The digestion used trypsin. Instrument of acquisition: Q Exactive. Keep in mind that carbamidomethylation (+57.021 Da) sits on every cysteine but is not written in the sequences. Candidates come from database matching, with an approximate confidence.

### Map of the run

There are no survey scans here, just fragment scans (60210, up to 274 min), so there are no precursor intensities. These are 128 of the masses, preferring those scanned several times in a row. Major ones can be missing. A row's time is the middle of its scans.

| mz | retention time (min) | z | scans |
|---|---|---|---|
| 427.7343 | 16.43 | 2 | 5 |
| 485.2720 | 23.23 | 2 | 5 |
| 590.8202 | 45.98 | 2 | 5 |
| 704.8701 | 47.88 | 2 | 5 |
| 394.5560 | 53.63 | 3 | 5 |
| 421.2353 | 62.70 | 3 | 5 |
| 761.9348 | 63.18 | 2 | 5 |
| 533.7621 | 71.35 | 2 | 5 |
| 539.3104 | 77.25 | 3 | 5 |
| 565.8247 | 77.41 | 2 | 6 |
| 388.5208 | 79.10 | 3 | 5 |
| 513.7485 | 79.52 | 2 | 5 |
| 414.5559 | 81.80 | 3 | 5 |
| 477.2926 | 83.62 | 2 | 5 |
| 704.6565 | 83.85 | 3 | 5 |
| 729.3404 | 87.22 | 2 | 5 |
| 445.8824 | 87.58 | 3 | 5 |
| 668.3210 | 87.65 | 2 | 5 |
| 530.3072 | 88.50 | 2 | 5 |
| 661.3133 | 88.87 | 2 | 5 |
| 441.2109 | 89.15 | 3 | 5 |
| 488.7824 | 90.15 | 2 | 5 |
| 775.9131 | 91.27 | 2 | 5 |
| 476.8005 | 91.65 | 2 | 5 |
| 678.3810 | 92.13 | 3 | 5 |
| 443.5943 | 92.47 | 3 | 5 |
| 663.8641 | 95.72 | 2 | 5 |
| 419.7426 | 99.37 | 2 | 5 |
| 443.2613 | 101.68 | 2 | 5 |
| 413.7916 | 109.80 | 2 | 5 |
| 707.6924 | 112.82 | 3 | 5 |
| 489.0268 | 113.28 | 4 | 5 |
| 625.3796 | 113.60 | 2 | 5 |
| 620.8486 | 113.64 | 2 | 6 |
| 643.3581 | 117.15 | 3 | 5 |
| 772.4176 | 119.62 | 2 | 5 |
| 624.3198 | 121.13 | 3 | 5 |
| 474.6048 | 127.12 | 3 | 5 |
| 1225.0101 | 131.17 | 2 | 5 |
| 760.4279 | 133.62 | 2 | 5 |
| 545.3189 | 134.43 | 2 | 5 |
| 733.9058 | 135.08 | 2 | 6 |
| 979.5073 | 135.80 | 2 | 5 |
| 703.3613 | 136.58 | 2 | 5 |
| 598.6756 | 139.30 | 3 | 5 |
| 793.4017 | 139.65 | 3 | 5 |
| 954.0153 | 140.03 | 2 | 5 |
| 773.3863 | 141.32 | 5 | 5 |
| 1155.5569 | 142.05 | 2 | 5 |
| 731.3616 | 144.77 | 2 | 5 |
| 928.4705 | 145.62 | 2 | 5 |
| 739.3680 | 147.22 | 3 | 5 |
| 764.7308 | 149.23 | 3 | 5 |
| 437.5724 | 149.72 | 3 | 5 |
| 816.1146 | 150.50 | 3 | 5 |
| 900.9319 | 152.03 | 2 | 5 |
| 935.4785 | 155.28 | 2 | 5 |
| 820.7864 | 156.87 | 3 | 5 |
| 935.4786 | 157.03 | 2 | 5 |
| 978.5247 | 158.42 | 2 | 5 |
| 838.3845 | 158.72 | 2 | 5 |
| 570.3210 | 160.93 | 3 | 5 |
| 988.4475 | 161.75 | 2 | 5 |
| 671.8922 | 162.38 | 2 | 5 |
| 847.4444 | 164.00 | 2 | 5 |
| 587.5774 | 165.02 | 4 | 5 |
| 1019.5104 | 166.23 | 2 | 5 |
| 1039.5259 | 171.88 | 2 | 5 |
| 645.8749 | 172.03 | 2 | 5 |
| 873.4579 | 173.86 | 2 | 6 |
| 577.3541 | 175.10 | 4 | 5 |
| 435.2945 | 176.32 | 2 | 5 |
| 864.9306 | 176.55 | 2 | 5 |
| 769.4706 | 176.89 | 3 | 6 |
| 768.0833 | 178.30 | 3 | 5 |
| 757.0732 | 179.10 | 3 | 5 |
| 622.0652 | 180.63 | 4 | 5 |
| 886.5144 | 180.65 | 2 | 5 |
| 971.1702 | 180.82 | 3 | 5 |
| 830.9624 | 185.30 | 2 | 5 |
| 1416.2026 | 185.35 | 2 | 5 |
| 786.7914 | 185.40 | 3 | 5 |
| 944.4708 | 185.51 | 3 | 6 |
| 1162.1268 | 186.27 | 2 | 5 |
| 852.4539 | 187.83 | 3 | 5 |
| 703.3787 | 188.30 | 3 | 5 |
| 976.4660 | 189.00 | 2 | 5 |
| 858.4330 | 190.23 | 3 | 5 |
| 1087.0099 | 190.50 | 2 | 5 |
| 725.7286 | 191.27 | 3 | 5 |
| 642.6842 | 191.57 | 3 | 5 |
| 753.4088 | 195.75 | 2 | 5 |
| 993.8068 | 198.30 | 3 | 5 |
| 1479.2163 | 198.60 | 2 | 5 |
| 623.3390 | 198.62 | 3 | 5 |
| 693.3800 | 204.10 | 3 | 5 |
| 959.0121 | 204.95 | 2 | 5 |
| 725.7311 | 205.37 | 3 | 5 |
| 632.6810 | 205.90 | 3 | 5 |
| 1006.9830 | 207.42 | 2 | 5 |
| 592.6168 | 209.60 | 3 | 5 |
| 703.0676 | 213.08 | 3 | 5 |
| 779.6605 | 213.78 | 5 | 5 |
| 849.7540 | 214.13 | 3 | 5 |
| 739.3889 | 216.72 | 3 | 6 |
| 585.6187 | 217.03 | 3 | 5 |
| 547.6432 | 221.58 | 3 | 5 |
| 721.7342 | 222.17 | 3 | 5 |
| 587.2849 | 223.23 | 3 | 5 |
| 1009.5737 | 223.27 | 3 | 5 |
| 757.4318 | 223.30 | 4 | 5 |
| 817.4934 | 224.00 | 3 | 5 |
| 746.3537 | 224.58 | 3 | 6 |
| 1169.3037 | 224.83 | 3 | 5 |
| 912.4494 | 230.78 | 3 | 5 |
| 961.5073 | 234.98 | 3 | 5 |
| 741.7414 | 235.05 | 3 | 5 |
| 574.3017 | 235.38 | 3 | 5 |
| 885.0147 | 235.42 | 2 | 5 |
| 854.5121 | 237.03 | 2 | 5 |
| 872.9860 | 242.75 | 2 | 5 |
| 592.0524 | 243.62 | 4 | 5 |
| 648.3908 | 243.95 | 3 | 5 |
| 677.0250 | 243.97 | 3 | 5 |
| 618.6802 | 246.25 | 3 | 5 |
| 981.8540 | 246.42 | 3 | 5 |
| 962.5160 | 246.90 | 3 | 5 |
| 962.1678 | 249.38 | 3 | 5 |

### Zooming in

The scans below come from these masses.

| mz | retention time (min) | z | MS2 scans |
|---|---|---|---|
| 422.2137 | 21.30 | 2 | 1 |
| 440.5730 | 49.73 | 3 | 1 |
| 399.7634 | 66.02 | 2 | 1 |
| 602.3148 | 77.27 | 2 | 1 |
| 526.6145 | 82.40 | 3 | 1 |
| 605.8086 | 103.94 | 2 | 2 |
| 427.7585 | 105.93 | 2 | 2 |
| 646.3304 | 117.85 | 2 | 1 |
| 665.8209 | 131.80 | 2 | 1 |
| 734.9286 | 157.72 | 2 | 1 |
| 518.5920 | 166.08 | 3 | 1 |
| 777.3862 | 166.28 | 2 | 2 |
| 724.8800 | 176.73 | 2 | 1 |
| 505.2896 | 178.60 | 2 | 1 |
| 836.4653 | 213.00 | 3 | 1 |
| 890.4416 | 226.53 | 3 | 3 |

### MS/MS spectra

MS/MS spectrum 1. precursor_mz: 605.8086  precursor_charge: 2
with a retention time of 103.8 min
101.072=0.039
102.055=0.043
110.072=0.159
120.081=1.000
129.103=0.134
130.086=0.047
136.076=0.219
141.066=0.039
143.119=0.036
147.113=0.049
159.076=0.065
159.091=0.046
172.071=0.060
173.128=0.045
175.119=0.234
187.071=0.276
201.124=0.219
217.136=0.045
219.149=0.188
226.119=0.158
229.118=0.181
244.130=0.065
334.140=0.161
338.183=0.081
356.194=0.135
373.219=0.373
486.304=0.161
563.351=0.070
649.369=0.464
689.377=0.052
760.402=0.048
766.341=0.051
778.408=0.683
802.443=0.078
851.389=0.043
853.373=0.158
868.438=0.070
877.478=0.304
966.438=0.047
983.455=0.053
Labelled peaks:
175.12,y1
373.22,y3
486.30,y4
649.37,y5
778.41,y6
877.48,y7
187.07,b2
334.14,b3
356.19,y3-NH3
760.40,y6-H2O
159.08,a2
201.12,internal VE-CO
229.12,internal VE
102.06,imm(E)
120.08,imm(F)
136.08,imm(Y)
Candidate: GEFVEYIPTR, probability 0.99

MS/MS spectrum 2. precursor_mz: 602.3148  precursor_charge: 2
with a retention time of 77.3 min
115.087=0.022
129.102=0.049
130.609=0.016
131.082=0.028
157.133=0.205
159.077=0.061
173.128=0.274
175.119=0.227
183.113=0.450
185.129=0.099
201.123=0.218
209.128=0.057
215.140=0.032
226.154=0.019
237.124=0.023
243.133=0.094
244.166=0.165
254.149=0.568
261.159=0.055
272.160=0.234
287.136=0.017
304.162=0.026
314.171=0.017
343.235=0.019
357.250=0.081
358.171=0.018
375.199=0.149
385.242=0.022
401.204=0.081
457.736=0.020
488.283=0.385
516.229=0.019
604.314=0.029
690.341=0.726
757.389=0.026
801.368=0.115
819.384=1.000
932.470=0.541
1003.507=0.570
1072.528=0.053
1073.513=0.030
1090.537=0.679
Labelled peaks:
175.12,y1
304.16,y2
375.20,y3
488.28,y4
690.34,y6
819.38,y7
932.47,y8
1003.51,y9
1090.54,y10
201.12,b2
272.16,b3
385.24,b4
287.14,y2-NH3
358.17,y3-NH3
801.37,y7-H2O
457.74,y8-H2O++
1072.53,y10-H2O
1073.51,y10-NH3
183.11,b2-H2O
254.15,b3-H2O
173.13,a2
244.17,a3
357.25,a4
131.08,internal SA-CO
157.13,internal AL-CO
159.08,internal SA
185.13,internal AL
215.14,internal LE-CO
243.13,internal LE
314.17,internal ALE
401.20,internal SALE
Candidate: ISALESDIAER, probability 0.99

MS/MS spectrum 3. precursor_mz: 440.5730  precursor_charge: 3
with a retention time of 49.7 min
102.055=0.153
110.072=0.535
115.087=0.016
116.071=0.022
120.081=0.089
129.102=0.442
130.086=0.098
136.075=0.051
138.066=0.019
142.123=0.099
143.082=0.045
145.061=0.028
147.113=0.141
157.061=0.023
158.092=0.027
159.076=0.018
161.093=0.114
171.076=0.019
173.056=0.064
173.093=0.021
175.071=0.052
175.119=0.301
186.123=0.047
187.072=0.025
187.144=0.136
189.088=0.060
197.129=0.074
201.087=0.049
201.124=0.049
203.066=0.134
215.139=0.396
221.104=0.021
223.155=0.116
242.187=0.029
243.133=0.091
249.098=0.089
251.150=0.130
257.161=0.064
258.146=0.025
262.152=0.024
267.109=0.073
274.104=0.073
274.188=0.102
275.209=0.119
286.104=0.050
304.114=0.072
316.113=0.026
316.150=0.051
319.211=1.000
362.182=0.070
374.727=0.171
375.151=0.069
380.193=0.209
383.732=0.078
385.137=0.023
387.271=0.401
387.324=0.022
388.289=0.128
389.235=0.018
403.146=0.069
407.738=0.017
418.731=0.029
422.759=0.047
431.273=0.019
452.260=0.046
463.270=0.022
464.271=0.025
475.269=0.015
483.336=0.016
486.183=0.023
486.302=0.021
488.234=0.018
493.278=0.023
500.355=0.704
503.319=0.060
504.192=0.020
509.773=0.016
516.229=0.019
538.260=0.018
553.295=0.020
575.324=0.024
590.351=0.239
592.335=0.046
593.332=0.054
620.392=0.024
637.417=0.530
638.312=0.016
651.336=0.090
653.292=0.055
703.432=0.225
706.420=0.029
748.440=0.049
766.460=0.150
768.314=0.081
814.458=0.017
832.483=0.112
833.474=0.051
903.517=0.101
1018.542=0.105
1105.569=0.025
Labelled peaks:
147.11,y1
275.21,y2
388.29,y3
503.32,y4
590.35,y5
703.43,y6
832.48,y7
903.52,y8
452.26,y8++
1018.54,y9
509.77,y9++
1105.57,y10
553.30,y10++
215.14,b2
488.23,b5
129.10,y1-H2O
130.09,y1-NH3
814.46,y7-H2O
407.74,y7-H2O++
197.13,b2-H2O
187.14,a2
274.10,internal SDA
286.10,internal TSD-H2O
304.11,internal TSD
316.11,internal DAE
316.15,internal ISD
375.15,internal TSDA
403.15,internal SDAE
102.06,imm(E)
Candidate: ITSDAEISDIKK, probability 0.99

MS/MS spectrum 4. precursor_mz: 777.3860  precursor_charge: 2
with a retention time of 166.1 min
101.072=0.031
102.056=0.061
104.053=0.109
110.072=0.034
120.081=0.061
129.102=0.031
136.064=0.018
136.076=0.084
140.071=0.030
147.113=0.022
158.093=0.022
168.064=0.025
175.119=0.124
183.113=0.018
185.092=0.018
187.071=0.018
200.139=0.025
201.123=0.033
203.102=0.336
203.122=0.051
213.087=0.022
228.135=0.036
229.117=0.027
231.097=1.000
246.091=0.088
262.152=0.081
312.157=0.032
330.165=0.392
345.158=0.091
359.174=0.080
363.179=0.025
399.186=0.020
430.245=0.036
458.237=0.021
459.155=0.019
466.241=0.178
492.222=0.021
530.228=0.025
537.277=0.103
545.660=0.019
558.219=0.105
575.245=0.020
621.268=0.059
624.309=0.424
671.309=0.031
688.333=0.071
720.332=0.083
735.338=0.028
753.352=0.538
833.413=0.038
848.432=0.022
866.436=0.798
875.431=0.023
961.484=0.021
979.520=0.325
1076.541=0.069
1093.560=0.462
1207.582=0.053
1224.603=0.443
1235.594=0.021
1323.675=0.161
Labelled peaks:
175.12,y1
262.15,y2
466.24,y4
537.28,y5
624.31,y6
753.35,y7
866.44,y8
979.52,y9
1093.56,y10
1224.60,y11
1323.68,y12
231.10,b2
330.17,b3
575.25,b5
688.33,b6
158.09,y1-NH3
735.34,y7-H2O
848.43,y8-H2O
1076.54,y10-NH3
1207.58,y11-NH3
213.09,b2-H2O
312.16,b3-H2O
558.22,b5-NH3
671.31,b6-NH3
203.10,a2
200.14,internal NL-CO
201.12,internal EV-CO
228.14,internal NL
229.12,internal EV
246.09,internal MN
345.16,internal VMN
359.17,internal MNL
102.06,imm(E)
104.05,imm(M)
120.08,imm(F)
Candidate: TEVMNLLESAGFSR, probability 0.99

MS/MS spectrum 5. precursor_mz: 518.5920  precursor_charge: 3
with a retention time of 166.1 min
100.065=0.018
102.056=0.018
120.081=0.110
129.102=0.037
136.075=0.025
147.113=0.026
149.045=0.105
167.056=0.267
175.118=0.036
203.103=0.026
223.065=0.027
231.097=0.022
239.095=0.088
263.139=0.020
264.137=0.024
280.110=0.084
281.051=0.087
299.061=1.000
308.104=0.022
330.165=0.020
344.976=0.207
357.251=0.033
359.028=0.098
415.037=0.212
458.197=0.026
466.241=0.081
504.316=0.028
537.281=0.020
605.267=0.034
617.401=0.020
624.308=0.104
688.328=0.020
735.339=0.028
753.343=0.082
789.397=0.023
The same neutral mass as scan 4, at another charge and at about the same time. Recurring here: that scan's b2, b3, b6, y1, y4, y5, y6 and y7.
Labelled peaks:
175.12,y1
466.24,y4
537.28,y5
624.31,y6
753.34,y7
231.10,b2
330.17,b3
688.33,b6
735.34,y7-H2O
203.10,a2
102.06,imm(E)
120.08,imm(F)
Candidate: TEVMNLLESAGFSR, probability 0.99

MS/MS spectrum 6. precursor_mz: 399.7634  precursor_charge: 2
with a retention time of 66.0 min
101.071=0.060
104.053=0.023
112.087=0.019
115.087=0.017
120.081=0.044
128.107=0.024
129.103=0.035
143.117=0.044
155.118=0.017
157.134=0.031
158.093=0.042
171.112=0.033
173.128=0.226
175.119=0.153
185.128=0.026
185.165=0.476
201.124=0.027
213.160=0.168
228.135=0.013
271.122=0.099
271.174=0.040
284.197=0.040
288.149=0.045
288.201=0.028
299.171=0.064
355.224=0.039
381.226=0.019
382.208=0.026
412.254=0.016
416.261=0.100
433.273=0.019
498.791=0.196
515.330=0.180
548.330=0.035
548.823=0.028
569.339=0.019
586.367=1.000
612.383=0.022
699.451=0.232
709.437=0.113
Labelled peaks:
175.12,y1
288.20,y2
416.26,y3
515.33,y4
586.37,y5
699.45,y6
213.16,b2
284.20,b3
158.09,y1-NH3
271.17,y2-NH3
569.34,y5-NH3
185.17,a2
143.12,internal AV-CO
157.13,internal LA-CO
171.11,internal AV
185.13,internal LA
228.14,internal VQ
299.17,internal AVQ
412.25,internal LAVQ
101.07,imm(Q)
112.09,imm(R-NH3)
Candidate: VLAVQLR, probability 0.99

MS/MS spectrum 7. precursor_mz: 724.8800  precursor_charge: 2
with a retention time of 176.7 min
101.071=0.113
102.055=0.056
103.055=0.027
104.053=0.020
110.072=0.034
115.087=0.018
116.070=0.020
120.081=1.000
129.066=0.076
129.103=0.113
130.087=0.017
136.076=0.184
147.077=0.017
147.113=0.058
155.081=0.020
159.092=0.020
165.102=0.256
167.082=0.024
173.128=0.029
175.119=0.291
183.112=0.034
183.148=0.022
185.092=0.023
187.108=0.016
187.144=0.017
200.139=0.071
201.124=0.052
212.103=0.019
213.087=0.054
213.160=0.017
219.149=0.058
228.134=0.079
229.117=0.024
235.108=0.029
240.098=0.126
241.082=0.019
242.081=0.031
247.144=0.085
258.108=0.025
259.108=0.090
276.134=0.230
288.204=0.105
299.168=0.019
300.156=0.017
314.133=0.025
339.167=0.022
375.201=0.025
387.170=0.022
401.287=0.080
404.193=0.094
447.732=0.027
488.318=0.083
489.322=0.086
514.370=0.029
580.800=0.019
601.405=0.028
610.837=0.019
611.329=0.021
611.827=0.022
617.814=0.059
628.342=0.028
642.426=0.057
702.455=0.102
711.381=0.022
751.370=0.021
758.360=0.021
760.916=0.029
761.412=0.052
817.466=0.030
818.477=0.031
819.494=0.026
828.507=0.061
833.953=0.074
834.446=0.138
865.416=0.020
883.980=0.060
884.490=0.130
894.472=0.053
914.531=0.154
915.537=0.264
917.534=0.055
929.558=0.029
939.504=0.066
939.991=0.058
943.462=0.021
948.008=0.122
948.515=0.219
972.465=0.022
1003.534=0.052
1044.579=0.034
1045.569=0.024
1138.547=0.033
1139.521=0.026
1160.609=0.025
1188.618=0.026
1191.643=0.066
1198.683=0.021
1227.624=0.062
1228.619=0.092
Labelled peaks:
175.12,y1
288.20,y2
401.29,y3
514.37,y4
642.43,y5
828.51,y6
929.56,y7
1044.58,y8
1191.64,y9
258.11,b2
240.10,b2-H2O
241.08,b2-NH3
387.17,b3-H2O
102.06,a1
101.07,imm(Q)
120.08,imm(F)
159.09,imm(W)
Candidate: EQFDTWQLLLR, probability 0.99

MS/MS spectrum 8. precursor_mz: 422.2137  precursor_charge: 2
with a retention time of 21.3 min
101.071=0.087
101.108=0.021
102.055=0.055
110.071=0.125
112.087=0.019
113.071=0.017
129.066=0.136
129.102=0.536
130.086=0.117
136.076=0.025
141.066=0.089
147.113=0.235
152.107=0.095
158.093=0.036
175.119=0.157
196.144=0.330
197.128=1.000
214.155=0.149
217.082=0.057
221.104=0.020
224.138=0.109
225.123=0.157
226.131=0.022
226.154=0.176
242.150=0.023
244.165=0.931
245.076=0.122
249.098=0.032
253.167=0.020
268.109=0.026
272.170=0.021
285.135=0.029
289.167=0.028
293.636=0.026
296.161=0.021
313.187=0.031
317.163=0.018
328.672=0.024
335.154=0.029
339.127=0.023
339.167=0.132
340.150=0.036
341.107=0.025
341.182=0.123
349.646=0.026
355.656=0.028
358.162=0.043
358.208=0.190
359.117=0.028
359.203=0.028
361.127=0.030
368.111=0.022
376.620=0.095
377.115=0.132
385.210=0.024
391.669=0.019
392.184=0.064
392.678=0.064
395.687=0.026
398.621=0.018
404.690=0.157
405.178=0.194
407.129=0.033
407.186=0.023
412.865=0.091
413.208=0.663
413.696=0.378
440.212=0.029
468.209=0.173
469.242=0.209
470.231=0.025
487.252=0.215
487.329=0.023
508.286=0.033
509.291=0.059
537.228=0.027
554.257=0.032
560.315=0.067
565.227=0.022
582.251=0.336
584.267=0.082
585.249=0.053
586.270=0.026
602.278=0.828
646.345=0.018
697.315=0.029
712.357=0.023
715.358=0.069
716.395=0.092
Labelled peaks:
147.11,y1
244.17,y2
358.21,y3
487.25,y4
602.28,y5
715.36,y6
242.15,b2
697.32,b6
129.10,y1-H2O
130.09,y1-NH3
226.15,y2-H2O
341.18,y3-NH3
469.24,y4-H2O
584.27,y5-H2O
585.25,y5-NH3
224.14,b2-H2O
225.12,b2-NH3
339.17,b3-H2O
340.15,b3-NH3
468.21,b4-H2O
582.25,b5-H2O
101.07,a1
214.16,a2
413.21,precursor-H2O++
413.70,precursor-NH3++
217.08,internal DE-CO
245.08,internal DE
341.11,internal DEN-H2O
358.16,internal LDE
359.12,internal DEN
101.11,imm(K)
102.06,imm(E)
Candidate: QLDENPK, probability 0.99

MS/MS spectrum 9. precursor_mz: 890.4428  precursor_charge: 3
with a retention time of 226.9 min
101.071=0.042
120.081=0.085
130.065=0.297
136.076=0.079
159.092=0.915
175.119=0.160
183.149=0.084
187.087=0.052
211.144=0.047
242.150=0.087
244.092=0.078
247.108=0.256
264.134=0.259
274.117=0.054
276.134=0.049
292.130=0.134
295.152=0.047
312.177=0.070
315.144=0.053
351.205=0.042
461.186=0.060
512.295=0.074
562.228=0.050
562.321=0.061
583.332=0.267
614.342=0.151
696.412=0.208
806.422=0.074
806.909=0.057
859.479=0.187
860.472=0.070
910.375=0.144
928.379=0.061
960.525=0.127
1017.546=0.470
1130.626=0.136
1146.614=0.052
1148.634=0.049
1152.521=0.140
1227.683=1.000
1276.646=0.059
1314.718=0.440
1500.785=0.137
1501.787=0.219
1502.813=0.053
Labelled peaks:
175.12,y1
312.18,y2
512.30,y4
583.33,y5
696.41,y6
859.48,y7
960.53,y8
1017.55,y9
1130.63,y10
1227.68,y11
614.34,y11++
1314.72,y12
1500.79,y13
292.13,b2
928.38,b7
295.15,y2-NH3
806.42,y14-NH3++
274.12,b2-H2O
461.19,b3-NH3
562.23,b4-NH3
910.38,b7-H2O
101.07,a1
264.13,a2
183.15,internal PL-CO
211.14,internal PL
242.15,internal IQ
315.14,internal QW
120.08,imm(F)
136.08,imm(Y)
159.09,imm(W)
1501.79,y13 isotope
Candidate: QYWTDSFIQWSPLGTYLATVHR, probability 0.99

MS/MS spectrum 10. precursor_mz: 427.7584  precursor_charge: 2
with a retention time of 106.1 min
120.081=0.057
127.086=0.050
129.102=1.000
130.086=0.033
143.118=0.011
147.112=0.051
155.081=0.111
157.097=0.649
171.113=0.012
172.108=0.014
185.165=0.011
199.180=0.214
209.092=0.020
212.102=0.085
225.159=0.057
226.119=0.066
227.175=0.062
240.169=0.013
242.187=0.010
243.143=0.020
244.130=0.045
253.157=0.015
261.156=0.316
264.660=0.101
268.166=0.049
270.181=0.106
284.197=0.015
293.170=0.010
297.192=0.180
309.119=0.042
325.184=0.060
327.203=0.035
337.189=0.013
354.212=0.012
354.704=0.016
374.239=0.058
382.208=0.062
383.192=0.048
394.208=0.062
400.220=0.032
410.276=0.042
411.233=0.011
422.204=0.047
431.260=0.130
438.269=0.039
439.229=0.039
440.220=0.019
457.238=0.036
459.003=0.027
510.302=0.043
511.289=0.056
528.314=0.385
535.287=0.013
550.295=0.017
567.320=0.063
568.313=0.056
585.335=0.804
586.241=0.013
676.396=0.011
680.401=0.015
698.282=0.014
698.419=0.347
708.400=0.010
Labelled peaks:
147.11,y1
261.16,y2
374.24,y3
431.26,y4
528.31,y5
264.66,y5++
585.34,y6
293.17,y6++
698.42,y7
157.10,b1
270.18,b2
327.20,b3
708.40,b7
130.09,y1-NH3
243.14,y2-H2O
244.13,y2-NH3
511.29,y5-NH3
568.31,y6-NH3
129.10,a1
242.19,a2
127.09,internal GP-CO
143.12,internal LG-CO
155.08,internal GP
171.11,internal LG
212.10,internal GPG
268.17,internal LGP
325.18,internal LGPG
382.21,internal PGLN
Candidate: [+43.0058]-LLGPGLNK, probability 0.90

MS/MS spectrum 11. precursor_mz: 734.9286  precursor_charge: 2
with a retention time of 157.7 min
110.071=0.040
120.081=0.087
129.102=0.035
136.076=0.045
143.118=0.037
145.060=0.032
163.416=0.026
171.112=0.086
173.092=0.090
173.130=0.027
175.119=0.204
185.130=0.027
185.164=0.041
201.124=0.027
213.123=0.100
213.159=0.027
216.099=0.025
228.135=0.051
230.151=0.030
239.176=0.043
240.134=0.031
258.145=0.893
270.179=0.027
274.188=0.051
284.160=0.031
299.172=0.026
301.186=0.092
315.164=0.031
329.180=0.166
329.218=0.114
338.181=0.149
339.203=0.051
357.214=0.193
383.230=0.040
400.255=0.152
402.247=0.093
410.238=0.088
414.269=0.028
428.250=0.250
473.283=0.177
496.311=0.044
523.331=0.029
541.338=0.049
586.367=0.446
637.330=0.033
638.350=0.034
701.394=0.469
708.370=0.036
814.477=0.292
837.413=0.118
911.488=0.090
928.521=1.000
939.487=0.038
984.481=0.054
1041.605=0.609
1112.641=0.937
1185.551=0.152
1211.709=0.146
Labelled peaks:
175.12,y1
274.19,y2
402.25,y3
473.28,y4
586.37,y5
701.39,y6
814.48,y7
928.52,y8
1041.61,y9
1112.64,y10
1211.71,y11
145.06,b2
258.15,b3
357.21,b4
428.25,b5
541.34,b6
911.49,y8-NH3
240.13,b3-H2O
339.20,b4-H2O
410.24,b5-H2O
638.35,b7-NH3
230.15,a3
329.22,a4
400.26,a5
143.12,internal GL-CO
171.11,internal GL
185.13,internal AL
185.16,internal LV-CO
213.16,internal LV
228.14,internal LN
299.17,internal ALN
Candidate: SGLVALNLDLAQVR, probability 0.99
Likely co-fragmented peptide: TALSNFEAALDYR, charge 2, m/z 735.86; its peaks: b2 173.09, y2 338.18, y5 637.33, y6 708.37, y7 837.41, y8 984.48, y10 1185.55

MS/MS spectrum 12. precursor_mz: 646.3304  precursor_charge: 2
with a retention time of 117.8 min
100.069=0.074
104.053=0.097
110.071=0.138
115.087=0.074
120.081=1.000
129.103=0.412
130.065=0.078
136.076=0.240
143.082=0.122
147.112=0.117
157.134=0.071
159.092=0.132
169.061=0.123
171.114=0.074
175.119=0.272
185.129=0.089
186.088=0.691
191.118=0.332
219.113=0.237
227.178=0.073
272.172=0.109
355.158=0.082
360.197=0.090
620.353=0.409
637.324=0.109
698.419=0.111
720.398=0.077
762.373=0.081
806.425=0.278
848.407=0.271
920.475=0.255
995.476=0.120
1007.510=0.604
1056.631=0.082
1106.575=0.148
Labelled peaks:
175.12,y1
360.20,y3
620.35,y5
806.43,y6
920.48,y7
1007.51,y8
1106.58,y9
186.09,b2
169.06,b2-NH3
355.16,b4-NH3
637.32,precursor-H2O++
120.08,imm(F)
159.09,imm(W)
Candidate: GQVSNWFINAR, probability 0.99

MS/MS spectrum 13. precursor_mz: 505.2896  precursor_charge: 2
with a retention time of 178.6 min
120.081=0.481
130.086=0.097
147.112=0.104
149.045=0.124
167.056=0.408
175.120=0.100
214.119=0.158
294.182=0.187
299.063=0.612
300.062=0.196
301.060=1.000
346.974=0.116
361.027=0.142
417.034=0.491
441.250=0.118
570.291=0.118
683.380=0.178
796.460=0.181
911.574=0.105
Labelled peaks:
147.11,y1
294.18,y2
441.25,y3
570.29,y4
683.38,y5
796.46,y6
214.12,b2
130.09,y1-NH3
120.08,imm(F)
Candidate: VNLLEFFK, probability 0.99

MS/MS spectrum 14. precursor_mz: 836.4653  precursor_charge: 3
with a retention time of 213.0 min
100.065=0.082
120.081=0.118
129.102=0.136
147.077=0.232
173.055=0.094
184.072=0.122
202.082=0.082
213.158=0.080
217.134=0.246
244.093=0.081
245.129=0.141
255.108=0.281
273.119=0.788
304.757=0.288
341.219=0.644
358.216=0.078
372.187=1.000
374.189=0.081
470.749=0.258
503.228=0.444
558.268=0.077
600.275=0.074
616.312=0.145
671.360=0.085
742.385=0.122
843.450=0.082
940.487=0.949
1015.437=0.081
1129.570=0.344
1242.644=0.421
Labelled peaks: none
Candidate: unidentified

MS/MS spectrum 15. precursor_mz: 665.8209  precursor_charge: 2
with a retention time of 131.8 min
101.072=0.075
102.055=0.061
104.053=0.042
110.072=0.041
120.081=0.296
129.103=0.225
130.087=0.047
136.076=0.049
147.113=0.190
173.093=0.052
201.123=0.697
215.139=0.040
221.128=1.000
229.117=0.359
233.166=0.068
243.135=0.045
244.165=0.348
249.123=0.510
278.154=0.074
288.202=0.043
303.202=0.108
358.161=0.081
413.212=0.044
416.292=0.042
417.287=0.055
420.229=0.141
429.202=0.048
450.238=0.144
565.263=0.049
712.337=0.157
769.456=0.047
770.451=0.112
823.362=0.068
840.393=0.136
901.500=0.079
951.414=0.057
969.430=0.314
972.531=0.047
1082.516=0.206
Labelled peaks:
147.11,y1
278.15,y2
450.24,y4
565.26,y5
712.34,y6
840.39,y7
969.43,y8
1082.52,y9
249.12,b2
129.10,y1-H2O
130.09,y1-NH3
823.36,y7-NH3
951.41,y8-H2O
221.13,a2
173.09,internal TA
215.14,internal IE-CO
243.14,internal IE
101.07,imm(Q)
102.06,imm(E)
104.05,imm(M)
120.08,imm(F)
Candidate: TFIEQFDTAMK, probability 0.99

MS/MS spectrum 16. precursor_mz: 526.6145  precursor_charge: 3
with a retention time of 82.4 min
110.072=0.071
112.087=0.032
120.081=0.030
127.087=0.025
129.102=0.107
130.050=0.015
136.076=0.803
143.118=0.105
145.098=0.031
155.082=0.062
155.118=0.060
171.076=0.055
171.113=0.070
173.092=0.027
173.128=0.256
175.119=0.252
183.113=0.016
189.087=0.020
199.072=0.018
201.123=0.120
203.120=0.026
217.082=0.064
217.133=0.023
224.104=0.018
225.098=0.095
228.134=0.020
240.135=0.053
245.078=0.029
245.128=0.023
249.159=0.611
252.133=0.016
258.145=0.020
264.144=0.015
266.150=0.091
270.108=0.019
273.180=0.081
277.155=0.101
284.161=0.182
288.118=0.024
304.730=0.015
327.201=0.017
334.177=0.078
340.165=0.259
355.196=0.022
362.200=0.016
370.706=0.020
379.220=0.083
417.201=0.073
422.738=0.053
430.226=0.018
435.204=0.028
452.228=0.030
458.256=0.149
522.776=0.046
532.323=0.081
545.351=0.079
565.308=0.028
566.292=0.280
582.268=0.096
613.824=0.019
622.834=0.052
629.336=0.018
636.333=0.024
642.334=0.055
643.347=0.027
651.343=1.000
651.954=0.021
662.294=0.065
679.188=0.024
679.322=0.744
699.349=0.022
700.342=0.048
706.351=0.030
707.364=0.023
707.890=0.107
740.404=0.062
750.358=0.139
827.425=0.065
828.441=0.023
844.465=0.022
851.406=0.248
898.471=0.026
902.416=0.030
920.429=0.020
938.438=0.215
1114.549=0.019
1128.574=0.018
Labelled peaks:
175.12,y1
545.35,y4
273.18,y4++
379.22,y6++
844.47,y7
422.74,y7++
458.26,y8++
522.78,y9++
566.29,y10++
622.83,y11++
651.34,y12++
707.89,y13++
277.16,b2
334.18,b3
643.35,y5-NH3
740.40,y6-NH3
370.71,y6-NH3++
898.47,y8-NH3
1114.55,y10-NH3
613.82,y11-H2O++
642.33,y12-H2O++
249.16,a2
143.12,internal IG-CO
171.11,internal IG
173.13,internal LS-CO
183.11,internal LS-H2O
189.09,internal SE-CO
199.07,internal SE-H2O
201.12,internal LS
217.08,internal SE
240.14,internal GLS-H2O
258.15,internal GLS
270.11,internal SEA-H2O
288.12,internal SEA
112.09,imm(R-NH3)
136.08,imm(Y)
Candidate: YIGLSEASPDTIRR, probability 0.99

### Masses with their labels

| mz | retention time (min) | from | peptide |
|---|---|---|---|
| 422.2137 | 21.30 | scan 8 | QLDENPK |
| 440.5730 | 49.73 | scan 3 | ITSDAEISDIKK |
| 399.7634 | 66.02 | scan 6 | VLAVQLR |
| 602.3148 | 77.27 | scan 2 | ISALESDIAER |
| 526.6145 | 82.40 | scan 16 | YIGLSEASPDTIRR |
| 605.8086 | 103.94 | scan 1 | GEFVEYIPTR |
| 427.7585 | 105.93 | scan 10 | [+43.0058]-LLGPGLNK |
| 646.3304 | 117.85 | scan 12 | GQVSNWFINAR |
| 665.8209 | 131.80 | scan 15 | TFIEQFDTAMK |
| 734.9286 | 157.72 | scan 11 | SGLVALNLDLAQVR |
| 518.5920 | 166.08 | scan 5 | TEVMNLLESAGFSR |
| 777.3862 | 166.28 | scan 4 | TEVMNLLESAGFSR |
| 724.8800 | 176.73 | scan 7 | EQFDTWQLLLR |
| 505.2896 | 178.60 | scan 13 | VNLLEFFK |
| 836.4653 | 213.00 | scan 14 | not assigned |
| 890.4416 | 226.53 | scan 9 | QYWTDSFIQWSPLGTYLATVHR |